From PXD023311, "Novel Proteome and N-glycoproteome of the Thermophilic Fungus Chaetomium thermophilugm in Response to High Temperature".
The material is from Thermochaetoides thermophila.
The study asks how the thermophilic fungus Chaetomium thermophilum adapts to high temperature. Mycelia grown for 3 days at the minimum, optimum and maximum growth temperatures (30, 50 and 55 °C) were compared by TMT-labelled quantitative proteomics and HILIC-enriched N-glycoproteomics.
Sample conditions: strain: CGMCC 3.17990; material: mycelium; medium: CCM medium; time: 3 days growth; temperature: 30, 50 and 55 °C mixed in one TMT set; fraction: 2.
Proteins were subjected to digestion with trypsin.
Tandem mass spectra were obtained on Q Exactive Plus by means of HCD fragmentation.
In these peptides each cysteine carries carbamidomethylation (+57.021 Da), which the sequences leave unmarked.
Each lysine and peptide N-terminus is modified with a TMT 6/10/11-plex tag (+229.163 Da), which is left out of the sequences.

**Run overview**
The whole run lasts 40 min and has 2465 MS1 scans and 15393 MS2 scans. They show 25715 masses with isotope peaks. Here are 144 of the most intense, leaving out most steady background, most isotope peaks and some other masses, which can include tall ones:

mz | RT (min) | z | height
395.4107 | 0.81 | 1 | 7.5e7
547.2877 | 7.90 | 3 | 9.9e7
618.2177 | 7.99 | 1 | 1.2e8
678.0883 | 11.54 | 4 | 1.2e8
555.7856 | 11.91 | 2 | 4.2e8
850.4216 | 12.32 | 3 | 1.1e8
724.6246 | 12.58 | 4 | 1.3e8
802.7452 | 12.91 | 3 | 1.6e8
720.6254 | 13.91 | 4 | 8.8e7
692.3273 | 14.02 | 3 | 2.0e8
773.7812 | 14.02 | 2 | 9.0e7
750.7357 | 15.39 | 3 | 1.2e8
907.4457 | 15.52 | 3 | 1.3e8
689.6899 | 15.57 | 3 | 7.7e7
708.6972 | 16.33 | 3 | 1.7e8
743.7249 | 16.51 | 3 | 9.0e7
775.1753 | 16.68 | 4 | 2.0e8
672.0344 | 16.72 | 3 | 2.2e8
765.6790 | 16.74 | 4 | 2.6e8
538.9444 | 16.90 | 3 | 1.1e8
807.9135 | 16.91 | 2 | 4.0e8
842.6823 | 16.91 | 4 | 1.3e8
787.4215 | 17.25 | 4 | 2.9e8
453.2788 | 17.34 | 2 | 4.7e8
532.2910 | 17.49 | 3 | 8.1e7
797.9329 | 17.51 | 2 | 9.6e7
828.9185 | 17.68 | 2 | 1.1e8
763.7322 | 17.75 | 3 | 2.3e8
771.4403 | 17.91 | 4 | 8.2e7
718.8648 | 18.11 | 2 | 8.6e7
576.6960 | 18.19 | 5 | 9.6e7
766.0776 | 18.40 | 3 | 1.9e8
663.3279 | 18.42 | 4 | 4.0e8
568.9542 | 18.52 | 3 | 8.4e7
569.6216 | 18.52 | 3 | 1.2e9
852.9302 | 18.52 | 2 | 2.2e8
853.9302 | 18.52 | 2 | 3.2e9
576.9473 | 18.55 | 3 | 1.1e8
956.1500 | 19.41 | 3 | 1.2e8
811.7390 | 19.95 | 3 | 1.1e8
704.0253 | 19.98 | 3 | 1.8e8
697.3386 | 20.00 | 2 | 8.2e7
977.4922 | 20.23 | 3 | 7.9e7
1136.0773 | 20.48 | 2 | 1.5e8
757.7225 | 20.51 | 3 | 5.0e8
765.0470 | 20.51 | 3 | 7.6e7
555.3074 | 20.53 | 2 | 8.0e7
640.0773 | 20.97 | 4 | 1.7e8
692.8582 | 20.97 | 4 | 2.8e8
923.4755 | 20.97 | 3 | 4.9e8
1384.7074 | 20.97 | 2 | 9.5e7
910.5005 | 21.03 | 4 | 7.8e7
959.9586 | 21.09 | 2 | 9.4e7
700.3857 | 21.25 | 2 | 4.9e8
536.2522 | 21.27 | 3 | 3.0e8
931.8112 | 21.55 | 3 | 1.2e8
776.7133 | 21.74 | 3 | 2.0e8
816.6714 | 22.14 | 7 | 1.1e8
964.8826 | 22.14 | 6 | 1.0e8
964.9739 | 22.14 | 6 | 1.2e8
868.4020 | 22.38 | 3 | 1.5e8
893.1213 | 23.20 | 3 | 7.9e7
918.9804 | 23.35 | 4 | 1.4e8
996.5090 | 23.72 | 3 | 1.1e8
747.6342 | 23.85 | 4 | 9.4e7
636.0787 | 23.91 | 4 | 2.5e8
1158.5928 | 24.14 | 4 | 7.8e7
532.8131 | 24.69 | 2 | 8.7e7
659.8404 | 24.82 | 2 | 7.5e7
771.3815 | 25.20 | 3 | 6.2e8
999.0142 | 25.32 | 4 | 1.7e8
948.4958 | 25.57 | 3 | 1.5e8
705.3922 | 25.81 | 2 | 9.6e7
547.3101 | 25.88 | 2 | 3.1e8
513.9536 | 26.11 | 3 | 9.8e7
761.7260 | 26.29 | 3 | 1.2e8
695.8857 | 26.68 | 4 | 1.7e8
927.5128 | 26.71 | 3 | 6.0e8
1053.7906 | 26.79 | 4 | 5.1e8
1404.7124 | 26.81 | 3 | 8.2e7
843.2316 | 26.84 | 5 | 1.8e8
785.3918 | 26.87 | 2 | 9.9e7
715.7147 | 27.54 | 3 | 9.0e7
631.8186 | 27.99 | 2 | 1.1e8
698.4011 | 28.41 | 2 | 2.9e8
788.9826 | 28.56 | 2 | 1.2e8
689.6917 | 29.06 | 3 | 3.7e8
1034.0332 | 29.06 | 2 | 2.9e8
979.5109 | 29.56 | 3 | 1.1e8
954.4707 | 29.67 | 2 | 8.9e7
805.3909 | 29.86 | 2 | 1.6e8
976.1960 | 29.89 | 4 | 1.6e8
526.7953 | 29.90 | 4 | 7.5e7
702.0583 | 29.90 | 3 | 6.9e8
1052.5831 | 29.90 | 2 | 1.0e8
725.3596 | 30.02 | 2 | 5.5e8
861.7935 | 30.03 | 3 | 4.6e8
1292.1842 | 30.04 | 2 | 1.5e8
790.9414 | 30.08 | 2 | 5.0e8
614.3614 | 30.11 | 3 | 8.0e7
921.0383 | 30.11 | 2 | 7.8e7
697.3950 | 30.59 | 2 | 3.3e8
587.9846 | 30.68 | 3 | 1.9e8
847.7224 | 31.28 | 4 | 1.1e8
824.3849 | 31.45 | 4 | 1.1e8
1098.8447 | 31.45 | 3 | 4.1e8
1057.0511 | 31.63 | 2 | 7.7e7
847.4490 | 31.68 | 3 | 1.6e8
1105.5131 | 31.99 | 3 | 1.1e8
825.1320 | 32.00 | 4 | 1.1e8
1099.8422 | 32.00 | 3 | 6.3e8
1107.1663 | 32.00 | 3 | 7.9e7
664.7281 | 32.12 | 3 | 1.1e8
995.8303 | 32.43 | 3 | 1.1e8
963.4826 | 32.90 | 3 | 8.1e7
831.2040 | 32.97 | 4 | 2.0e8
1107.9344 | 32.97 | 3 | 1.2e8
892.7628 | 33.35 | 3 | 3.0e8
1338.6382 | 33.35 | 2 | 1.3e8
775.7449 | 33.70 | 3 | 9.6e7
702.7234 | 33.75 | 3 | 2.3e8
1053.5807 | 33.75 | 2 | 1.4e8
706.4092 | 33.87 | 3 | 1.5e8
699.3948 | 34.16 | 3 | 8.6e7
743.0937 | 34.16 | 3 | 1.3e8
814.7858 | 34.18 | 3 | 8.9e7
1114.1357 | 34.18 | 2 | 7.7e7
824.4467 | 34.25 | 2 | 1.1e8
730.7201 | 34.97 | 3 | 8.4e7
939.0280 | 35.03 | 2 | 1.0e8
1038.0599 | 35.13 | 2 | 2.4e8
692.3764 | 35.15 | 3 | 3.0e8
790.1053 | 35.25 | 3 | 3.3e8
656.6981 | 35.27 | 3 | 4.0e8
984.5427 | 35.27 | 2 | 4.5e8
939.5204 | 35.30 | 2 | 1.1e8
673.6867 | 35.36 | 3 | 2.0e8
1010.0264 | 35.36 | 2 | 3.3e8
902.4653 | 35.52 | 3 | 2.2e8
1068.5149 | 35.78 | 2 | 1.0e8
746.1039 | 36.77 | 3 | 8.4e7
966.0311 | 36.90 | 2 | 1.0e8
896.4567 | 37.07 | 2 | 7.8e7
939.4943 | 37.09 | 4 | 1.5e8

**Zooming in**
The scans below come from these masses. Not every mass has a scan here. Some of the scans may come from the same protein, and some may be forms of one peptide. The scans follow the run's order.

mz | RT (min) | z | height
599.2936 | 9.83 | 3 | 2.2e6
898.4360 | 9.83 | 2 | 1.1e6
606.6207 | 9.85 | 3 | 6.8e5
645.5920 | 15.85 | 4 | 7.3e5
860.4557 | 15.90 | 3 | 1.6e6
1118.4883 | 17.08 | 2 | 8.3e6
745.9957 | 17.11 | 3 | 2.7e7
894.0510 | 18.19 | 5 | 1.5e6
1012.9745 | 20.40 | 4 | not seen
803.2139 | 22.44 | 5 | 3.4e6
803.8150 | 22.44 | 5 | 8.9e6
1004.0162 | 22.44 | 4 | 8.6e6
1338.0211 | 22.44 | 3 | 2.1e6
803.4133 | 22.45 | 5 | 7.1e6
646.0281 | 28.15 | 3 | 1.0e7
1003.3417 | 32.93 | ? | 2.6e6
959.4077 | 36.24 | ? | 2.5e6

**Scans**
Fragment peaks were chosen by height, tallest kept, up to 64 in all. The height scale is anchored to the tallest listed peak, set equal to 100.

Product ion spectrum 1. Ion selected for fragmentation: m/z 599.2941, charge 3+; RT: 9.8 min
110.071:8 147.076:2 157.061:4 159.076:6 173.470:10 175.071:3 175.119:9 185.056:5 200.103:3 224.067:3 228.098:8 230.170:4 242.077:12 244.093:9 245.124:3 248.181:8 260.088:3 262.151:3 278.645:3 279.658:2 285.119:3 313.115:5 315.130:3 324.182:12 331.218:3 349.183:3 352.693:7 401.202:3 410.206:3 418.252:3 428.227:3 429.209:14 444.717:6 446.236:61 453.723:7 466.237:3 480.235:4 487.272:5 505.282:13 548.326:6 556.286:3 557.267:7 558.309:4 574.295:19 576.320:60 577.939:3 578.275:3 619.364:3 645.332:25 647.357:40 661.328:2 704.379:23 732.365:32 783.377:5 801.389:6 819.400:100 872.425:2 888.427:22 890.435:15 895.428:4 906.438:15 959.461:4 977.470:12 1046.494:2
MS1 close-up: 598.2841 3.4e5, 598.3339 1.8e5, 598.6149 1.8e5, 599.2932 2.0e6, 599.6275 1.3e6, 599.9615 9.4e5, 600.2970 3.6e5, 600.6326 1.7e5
Marked peaks: y1 (175.119), y2 (262.151), y3 (349.183), y4 (446.236), y5 (574.295), y6 (645.332), y7 (732.365), y8(2+) (410.206), y9 (890.435), b1 (331.218), b2 (418.252), b3 (505.282), b4 (576.320), b5 (647.357), b6 (704.379), b7 (819.400), b8 (906.438), b9 (977.470), y2-17 (245.124), y4-18 (428.227), y4-17 (429.209), y5-18 (556.286), y5-17 (557.267), y5-18(2+) (278.645), y9-18 (872.425), y10-18(2+) (480.235), b3-18 (487.272), b4-18 (558.309), b7-18 (801.389), b8-18 (888.427), b9-18 (959.461), b10-18 (1046.494), a4 (548.326), a5 (619.364), int SS-28 (147.076), int SS-18 (157.061), int SA (159.076), int SS (175.071), int AQ (200.103), int GDS-18 (242.077), int AGD (244.093), int GDS (260.088), int AAGD (315.130), tag ion (230.170)
Candidate: TSSAAGDSASSAQPSSR (confidence 99%)

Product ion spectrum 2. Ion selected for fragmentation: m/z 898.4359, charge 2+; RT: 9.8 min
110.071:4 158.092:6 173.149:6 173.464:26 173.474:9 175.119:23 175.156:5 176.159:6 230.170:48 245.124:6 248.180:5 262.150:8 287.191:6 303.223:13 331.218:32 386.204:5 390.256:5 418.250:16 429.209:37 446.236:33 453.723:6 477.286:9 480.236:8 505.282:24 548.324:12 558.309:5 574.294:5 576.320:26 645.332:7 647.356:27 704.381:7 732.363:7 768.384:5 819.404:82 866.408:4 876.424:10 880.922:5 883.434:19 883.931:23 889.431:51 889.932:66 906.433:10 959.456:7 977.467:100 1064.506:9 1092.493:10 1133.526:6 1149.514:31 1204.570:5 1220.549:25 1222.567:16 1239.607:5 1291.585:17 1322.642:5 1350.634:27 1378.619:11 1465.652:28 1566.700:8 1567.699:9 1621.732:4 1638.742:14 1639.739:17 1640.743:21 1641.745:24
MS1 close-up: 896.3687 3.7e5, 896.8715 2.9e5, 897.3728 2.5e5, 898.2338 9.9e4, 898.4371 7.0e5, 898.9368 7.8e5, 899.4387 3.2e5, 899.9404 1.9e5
Same neutral mass as scan 1, at another charge and at about the same time. Recurring here: that scan's b8, b9, y1, y2, y4, y5, y6 and y7.
Marked peaks: y1 (175.119), y2 (262.150), y4 (446.236), y5 (574.294), y6 (645.332), y7 (732.363), y11 (1092.493), y12 (1149.514), y13 (1220.549), y14 (1291.585), y15 (1378.619), y16 (1465.652), b1 (331.218), b2 (418.250), b3 (505.282), b4 (576.320), b5 (647.356), b6 (704.381), b7 (819.404), b8 (906.433), b9 (977.467), b10 (1064.506), b12 (1222.567), b13 (1350.634), y1-17 (158.092), y2-17 (245.124), y4-17 (429.209), y10-18(2+) (480.236), b4-18 (558.309), b9-18 (959.456), b11-18 (1133.526), b12-18 (1204.570), a1 (303.223), a2 (390.256), a3 (477.286), a4 (548.324), a13 (1322.642), precursor-18(2+) (889.431), tag ion (230.170), precursor-18(2+) M+1 (889.932)
Candidate: TSSAAGDSASSAQPSSR (confidence 99%)

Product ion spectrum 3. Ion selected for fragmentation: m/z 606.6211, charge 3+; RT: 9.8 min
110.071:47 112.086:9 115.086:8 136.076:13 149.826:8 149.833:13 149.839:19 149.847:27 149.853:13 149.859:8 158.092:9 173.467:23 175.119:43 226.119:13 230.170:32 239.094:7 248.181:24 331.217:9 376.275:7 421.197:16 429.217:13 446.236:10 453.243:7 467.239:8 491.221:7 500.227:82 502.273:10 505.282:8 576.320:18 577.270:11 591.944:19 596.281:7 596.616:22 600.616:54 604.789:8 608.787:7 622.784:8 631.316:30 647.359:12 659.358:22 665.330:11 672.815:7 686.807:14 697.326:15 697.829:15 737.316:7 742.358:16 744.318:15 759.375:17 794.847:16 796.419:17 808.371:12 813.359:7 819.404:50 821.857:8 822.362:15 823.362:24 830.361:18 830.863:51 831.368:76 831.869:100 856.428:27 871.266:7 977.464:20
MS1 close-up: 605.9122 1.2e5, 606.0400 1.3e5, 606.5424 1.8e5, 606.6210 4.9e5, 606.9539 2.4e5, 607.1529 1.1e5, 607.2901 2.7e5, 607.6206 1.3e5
Marked peaks: none
Candidate: no peptide assigned

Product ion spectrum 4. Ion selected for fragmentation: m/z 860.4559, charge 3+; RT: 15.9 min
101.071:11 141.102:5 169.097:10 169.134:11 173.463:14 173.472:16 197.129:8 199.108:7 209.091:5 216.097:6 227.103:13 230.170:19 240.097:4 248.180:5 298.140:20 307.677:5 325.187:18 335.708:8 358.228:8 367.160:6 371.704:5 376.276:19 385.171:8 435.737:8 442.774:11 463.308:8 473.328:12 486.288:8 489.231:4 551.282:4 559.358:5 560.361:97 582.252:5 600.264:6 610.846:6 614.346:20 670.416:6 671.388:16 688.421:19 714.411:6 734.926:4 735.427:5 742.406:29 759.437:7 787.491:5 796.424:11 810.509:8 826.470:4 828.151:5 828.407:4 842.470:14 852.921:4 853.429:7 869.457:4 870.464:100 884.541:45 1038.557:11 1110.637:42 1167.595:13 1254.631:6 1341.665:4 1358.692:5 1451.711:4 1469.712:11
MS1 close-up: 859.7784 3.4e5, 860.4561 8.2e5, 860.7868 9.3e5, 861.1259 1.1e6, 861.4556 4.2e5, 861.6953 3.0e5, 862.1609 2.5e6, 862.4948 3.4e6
Marked peaks: y1 (376.276), y2 (463.308), y3 (560.361), y4 (688.421), y5 (787.491), y6 (884.541), y6(2+) (442.774), y8 (1110.637), b1 (358.228), b2 (486.288), b3 (614.346), b4 (742.406), b5 (870.464), b7 (1038.557), b8 (1167.595), b9 (1254.631), b10 (1341.665), b11 (1469.712), y4-18 (670.416), y4-17 (671.388), y4-18(2+) (335.708), y9-18(2+) (610.846), b11-18 (1451.711), a4 (714.411), a5 (842.470), int PA-28 (141.102), int PA (169.097), int PV-28 (169.134), int PV (197.129), int PE-28 (199.108), int PE-18 (209.091), int SQ (216.097), int PE (227.103), int PAE (298.140), int PVQ (325.187), int PAES (385.171), int PEPVQ (551.282), int PAESSQ (600.264), Q immonium (101.071), tag ion (230.170)
Candidate: QQQQQPAESSQPEPVQPSK (confidence 99%)

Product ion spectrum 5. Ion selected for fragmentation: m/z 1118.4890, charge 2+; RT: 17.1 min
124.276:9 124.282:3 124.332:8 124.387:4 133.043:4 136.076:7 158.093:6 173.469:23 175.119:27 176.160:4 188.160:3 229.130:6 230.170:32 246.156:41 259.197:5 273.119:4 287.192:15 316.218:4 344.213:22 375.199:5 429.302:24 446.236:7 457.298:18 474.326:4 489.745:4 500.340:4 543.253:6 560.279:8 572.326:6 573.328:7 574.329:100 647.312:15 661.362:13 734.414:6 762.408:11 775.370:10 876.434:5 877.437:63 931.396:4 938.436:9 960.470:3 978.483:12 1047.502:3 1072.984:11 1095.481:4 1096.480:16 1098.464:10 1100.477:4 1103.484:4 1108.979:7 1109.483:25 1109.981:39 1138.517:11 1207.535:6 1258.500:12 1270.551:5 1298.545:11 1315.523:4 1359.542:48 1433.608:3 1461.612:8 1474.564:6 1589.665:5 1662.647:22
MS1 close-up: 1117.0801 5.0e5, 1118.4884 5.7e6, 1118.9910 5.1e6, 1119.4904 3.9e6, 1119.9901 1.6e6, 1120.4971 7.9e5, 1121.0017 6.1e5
Marked peaks: y1 (175.119), y2 (246.156), y3 (375.199), y4 (446.236), y5 (560.279), y6 (647.312), y7 (775.370), y8 (938.436), y9 (1098.464), y10 (1258.500), y11 (1359.542), y12 (1474.564), y14 (1662.647), b1 (287.192), b2 (344.213), b3 (457.298), b4 (572.326), y1-17 (158.093), y2-17 (229.130), y5-17 (543.253), a1 (259.197), a2 (316.218), a3 (429.302), precursor-17(2+) (1108.979), int SNA (273.119), C(cam) immonium (133.043), Y immonium (136.076), tag ion (230.170), b4 M+1 (573.328), b4 M+2 (574.329), precursor-17(2+) M+1 (1109.483), precursor-17(2+) M+2 (1109.981)
Candidate: GGIN[Deamidated]STDTCCYQSNAEAR at M+2 (confidence 90%)

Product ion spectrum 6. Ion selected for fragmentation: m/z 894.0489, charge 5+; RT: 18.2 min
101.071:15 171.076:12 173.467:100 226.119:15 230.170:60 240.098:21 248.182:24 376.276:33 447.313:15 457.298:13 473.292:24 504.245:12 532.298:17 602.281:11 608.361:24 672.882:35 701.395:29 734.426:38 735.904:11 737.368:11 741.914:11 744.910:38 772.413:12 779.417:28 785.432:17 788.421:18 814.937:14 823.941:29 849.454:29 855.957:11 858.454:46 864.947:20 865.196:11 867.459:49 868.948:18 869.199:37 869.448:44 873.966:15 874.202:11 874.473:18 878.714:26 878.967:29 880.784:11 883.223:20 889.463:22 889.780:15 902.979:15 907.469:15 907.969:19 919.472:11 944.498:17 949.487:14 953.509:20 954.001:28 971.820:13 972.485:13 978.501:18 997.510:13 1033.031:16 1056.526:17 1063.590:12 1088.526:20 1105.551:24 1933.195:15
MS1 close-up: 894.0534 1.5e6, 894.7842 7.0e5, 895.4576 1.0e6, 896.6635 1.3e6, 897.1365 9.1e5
Marked peaks: y1 (376.276), y2 (447.313), y5 (734.426), y6 (849.454), y7 (978.501), y9(2+) (741.914), y10(2+) (785.432), y12(2+) (907.469), y15(2+) (1088.526), b8(2+) (608.361), b9(2+) (672.882), b10(2+) (701.395), b11(2+) (744.910), b12(2+) (788.421), b13(2+) (823.941), b14(2+) (867.459), b15(2+) (902.979), b16(2+) (953.509), y13-17(2+) (972.485), y15-64(2+) (1056.526), b11-18(2+) (735.904), b12-18(2+) (779.417), b13-18(2+) (814.937), b14-18(2+) (858.454), b16-18(2+) (944.498), Q immonium (101.071), tag ion (230.170), y12(2+) M+1 (907.969)
Candidate: VKGESAGQEGSSASATQQQSQM[Oxidation]DESFKEN[Deamidated]SAEAK at M+1 (confidence 85%)

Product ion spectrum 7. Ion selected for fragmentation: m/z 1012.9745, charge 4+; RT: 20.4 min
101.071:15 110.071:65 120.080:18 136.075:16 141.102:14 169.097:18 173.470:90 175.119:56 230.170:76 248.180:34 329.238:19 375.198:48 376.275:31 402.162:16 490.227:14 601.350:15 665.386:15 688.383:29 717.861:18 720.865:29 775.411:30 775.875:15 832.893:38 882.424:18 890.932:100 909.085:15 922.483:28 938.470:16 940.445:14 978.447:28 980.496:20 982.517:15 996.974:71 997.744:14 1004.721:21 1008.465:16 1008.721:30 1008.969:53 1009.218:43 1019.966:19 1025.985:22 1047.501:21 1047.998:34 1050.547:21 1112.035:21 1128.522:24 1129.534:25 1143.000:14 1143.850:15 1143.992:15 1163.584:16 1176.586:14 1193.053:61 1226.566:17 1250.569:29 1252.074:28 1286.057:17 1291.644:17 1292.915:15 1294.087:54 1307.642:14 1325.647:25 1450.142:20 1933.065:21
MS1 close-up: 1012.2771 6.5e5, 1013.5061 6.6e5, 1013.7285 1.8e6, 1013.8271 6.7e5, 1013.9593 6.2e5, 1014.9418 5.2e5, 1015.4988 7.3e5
Marked peaks: y1 (175.119), y3 (375.198), y4 (490.227), y10 (1128.522), y13(2+) (720.865), y16(2+) (890.932), y18(2+) (996.974), y19(2+) (1047.501), y21(2+) (1193.053), y22(2+) (1250.569), y23(2+) (1294.087), b1 (329.238), b4 (601.350), b5 (688.383), b6 (775.411), b7 (922.483), b8 (1050.547), b11 (1325.647), b14(2+) (832.893), b16(2+) (978.447), y16-17(2+) (882.424), b11-18 (1307.642), b17-18(2+) (1019.966), precursor-18(4+) (1008.465), precursor-17(4+) (1008.721), Q immonium (101.071), H immonium (110.071), F immonium (120.080), Y immonium (136.075), tag ion (230.170), precursor-17(4+) M+1 (1008.969), precursor-17(4+) M+2 (1009.218), y19(2+) M+1 (1047.998), y10 M+1 (1129.534)
Candidate: VGQSSSFQTSSHSDYQTPDNPEGVRPGQNIEDAER (confidence 99%)

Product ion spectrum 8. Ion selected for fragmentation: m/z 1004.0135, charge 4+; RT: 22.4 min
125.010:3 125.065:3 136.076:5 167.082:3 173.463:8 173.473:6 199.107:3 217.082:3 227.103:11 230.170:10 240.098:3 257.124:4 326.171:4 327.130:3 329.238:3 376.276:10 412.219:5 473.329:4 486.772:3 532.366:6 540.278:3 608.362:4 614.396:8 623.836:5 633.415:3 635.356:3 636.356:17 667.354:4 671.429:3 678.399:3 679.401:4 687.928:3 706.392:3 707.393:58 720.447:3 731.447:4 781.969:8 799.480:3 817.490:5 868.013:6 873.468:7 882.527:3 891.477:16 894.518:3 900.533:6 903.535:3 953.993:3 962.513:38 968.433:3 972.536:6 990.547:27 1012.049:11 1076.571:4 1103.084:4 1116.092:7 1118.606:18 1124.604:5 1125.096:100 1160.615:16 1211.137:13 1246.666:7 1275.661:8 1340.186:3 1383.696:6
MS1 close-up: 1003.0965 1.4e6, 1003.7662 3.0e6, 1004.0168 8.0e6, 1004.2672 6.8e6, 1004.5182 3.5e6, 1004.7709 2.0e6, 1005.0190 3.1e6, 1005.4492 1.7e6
Marked peaks: y1 (376.276), y3 (532.366), y4 (633.415), y5 (720.447), y7 (894.518), y17(2+) (962.513), y18(2+) (1012.049), y19(2+) (1076.571), y20(2+) (1125.096), y21(2+) (1160.615), y22(2+) (1211.137), y23(2+) (1275.661), y24(2+) (1340.186), y25(2+) (1383.696), b1 (329.238), b4 (636.356), b5 (707.393), b7 (891.477), b8 (990.547), b9 (1118.606), b10 (1246.666), y17-17(2+) (953.993), y20-18(2+) (1116.092), b7-18 (873.468), b8-18 (972.536), a4 (608.362), a5 (679.401), int PT (199.107), int SE (217.082), int PE (227.103), int QQ (257.124), int PEV (326.171), int PSVQ (412.219), int PSVQQ (540.278), Y immonium (136.076), tag ion (230.170)
Candidate: VSGYAPSVQQSEETAPEVPTSTRPTSTTSSSTGVK at M+1 (confidence 99%)

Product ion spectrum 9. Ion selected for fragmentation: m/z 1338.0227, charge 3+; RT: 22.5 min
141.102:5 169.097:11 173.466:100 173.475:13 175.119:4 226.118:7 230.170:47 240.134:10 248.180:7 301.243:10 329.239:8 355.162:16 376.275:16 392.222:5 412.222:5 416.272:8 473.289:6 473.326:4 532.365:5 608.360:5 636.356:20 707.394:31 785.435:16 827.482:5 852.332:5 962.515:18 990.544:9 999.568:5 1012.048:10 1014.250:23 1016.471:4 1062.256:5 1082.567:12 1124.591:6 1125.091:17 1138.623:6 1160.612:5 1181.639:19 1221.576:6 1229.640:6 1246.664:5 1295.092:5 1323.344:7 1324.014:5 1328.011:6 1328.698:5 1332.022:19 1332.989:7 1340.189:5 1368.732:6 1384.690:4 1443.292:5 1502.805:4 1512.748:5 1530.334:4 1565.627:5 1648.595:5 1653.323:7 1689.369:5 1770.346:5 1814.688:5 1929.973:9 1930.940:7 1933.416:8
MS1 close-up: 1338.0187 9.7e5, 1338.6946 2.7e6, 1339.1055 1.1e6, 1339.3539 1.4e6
Marked peaks: y1 (376.275), y3 (532.365), y17(2+) (962.515), y18(2+) (1012.048), y20(2+) (1125.091), y21(2+) (1160.612), y24(2+) (1340.189), y30(2+) (1653.323), b1 (329.239), b2 (416.272), b3 (473.289), b4 (636.356), b5 (707.394), b8 (990.544), b10 (1246.664), b10-17 (1229.640), a1 (301.243), a4 (608.360), precursor-18(3+) (1332.022), int PSVQ (412.222), tag ion (230.170)
Candidate: VSGYAPSVQQSEETAPEVPTSTRPTSTTSSSTGVK (confidence 90%)

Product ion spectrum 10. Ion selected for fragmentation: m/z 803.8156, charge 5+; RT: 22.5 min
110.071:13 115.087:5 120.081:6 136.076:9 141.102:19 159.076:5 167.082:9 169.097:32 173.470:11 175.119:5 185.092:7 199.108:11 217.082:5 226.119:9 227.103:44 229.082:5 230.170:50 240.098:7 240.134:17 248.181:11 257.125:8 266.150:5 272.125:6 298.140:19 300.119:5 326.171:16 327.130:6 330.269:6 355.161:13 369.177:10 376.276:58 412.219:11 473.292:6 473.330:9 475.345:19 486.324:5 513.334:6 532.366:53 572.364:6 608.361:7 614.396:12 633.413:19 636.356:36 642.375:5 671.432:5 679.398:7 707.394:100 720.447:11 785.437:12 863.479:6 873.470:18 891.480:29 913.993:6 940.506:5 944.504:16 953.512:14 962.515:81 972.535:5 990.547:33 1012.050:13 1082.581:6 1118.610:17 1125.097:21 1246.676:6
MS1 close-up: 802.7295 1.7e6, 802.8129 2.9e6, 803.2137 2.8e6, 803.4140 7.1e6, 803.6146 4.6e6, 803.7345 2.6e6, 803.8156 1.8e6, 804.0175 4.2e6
Marked peaks: y1 (376.276), y2 (475.345), y3 (532.366), y4 (633.413), y5 (720.447), y16(2+) (913.993), y17(2+) (962.515), y18(2+) (1012.050), y20(2+) (1125.097), b3 (473.292), b4 (636.356), b5 (707.394), b7 (891.480), b8 (990.547), b9 (1118.610), b10 (1246.676), y17-18(2+) (953.512), b7-18 (873.470), b8-18 (972.535), a4 (608.361), a5 (679.398), a7 (863.479), int AP-28 (141.102), int TG (159.076), int PS-18 (167.082), int AP (169.097), int PS (185.092), int PT (199.108), int SE (217.082), int PE (227.103), int QQ (257.125), int APE (298.140), int PEV (326.171), int PSVQ (412.219), Y immonium (136.076), tag ion (230.170)
Candidate: VSGYAPSVQQSEETAPEVPTSTRPTSTTSSSTGVK at M+3 (confidence 98%)

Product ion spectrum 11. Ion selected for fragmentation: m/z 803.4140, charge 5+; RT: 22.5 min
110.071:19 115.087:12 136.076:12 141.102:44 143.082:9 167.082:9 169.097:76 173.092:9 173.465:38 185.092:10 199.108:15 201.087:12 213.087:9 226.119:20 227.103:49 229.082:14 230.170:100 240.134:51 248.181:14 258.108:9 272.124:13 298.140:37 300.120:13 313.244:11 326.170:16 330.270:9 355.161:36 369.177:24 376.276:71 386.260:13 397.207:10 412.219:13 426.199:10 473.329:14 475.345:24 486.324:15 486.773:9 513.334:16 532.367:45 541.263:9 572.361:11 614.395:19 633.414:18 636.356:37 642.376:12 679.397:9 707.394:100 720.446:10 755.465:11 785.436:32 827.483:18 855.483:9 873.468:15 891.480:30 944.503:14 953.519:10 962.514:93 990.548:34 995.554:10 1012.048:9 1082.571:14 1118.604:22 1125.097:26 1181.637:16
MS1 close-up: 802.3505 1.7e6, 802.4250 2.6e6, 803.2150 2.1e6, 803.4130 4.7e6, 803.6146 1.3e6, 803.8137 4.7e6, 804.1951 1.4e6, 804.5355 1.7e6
Marked peaks: y1 (376.276), y2 (475.345), y3 (532.367), y4 (633.414), y5 (720.446), y8 (995.554), y17(2+) (962.514), y18(2+) (1012.048), y20(2+) (1125.097), b4 (636.356), b5 (707.394), b7 (891.480), b8 (990.548), b9 (1118.604), b7-18 (873.468), a5 (679.397), int APE (298.140), int PEV (326.170), int APEV (397.207), int PSVQ (412.219), Y immonium (136.076), tag ion (230.170)
Candidate: VSGYAPSVQQSEETAPEVPTSTRPTSTTSSSTGVK at M+1 (confidence 85%)

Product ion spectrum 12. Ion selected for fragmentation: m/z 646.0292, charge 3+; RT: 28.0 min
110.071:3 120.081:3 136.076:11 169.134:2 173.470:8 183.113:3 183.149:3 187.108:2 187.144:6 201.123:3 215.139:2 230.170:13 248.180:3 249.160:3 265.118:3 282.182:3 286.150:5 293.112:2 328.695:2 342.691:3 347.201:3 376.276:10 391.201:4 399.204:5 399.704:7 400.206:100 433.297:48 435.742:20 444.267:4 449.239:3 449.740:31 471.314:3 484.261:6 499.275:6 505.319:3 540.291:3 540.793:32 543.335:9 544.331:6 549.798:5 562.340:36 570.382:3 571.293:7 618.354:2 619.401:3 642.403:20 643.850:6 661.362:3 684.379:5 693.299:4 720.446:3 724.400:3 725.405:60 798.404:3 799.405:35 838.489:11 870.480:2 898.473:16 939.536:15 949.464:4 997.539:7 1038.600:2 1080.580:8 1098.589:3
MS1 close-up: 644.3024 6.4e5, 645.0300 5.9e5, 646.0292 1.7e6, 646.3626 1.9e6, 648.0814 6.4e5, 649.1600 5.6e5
Marked peaks: y1 (376.276), y2 (433.297), y3 (562.340), y4 (725.405), y5 (838.489), y6 (939.536), y7 (1038.600), b5(2+) (399.204), y3-18 (544.331), H immonium (110.071), Y immonium (136.076), tag ion (230.170), b5(2+) M+1 (399.704), b5(2+) M+2 (400.206)
Candidate: N[Deamidated]HSLDVVTIYEGK at M+2 (confidence 90%)

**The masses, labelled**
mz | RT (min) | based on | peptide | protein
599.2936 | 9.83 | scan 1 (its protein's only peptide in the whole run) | TSSAAGDSASSAQPSSR | Cell morphogenesis protein (PAG1)-like protein (G0S5R6) (rests on one peptide)
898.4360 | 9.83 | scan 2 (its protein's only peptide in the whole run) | TSSAAGDSASSAQPSSR | Cell morphogenesis protein (PAG1)-like protein (G0S5R6) (rests on one peptide)
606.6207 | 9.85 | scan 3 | unlabelled | -
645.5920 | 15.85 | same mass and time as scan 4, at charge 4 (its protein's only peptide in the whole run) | QQQQQPAESSQPEPVQPSK | Ubiquitin carboxyl-terminal hydrolase 19 (G0S547) (rests on one peptide)
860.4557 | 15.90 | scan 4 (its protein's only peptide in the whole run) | QQQQQPAESSQPEPVQPSK | Ubiquitin carboxyl-terminal hydrolase 19 (G0S547) (rests on one peptide)
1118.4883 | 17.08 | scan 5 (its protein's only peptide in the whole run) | GGIN[Deamidated]STDTCCYQSNAEAR at M+2 | SH3 domain-containing protein (G0S6E8) (rests on one peptide)
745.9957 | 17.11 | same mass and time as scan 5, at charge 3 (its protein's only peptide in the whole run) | GGIN[Deamidated]STDTCCYQSNAEAR at M+2 | SH3 domain-containing protein (G0S6E8) (rests on one peptide)
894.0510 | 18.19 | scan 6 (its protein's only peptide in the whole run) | VKGESAGQEGSSASATQQQSQM[Oxidation]DESFKEN[Deamidated]SAEAK at M+1 | Serine-threonine rich protein (G0S7W5) (rests on one peptide)
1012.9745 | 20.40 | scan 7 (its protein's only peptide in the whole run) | VGQSSSFQTSSHSDYQTPDNPEGVRPGQNIEDAER | Serine-threonine rich protein (G0S7W5) (rests on one peptide)
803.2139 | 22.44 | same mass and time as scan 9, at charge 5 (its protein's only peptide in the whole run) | VSGYAPSVQQSEETAPEVPTSTRPTSTTSSSTGVK | Protein BZZ1 (G0SDN6) (rests on one peptide)
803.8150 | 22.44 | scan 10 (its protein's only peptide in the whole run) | VSGYAPSVQQSEETAPEVPTSTRPTSTTSSSTGVK at M+3 | Protein BZZ1 (G0SDN6) (rests on one peptide)
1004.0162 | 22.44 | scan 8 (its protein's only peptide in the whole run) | VSGYAPSVQQSEETAPEVPTSTRPTSTTSSSTGVK at M+1 | Protein BZZ1 (G0SDN6) (rests on one peptide)
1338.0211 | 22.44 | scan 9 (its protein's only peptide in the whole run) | VSGYAPSVQQSEETAPEVPTSTRPTSTTSSSTGVK | Protein BZZ1 (G0SDN6) (rests on one peptide)
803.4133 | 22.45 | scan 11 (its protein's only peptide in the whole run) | VSGYAPSVQQSEETAPEVPTSTRPTSTTSSSTGVK at M+1 | Protein BZZ1 (G0SDN6) (rests on one peptide)
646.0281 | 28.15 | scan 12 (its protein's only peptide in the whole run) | N[Deamidated]HSLDVVTIYEGK at M+2 | chitinase (G0S2M6) (rests on one peptide)
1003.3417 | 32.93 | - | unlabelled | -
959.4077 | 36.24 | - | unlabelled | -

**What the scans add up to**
- Scans 6 and 7: 2 peptides of Serine-threonine rich protein (CTHT_0037230, G0S7W5, Chaetomium thermophilum). These scans cover residues 109-143 and 370-403 of its 735 residues.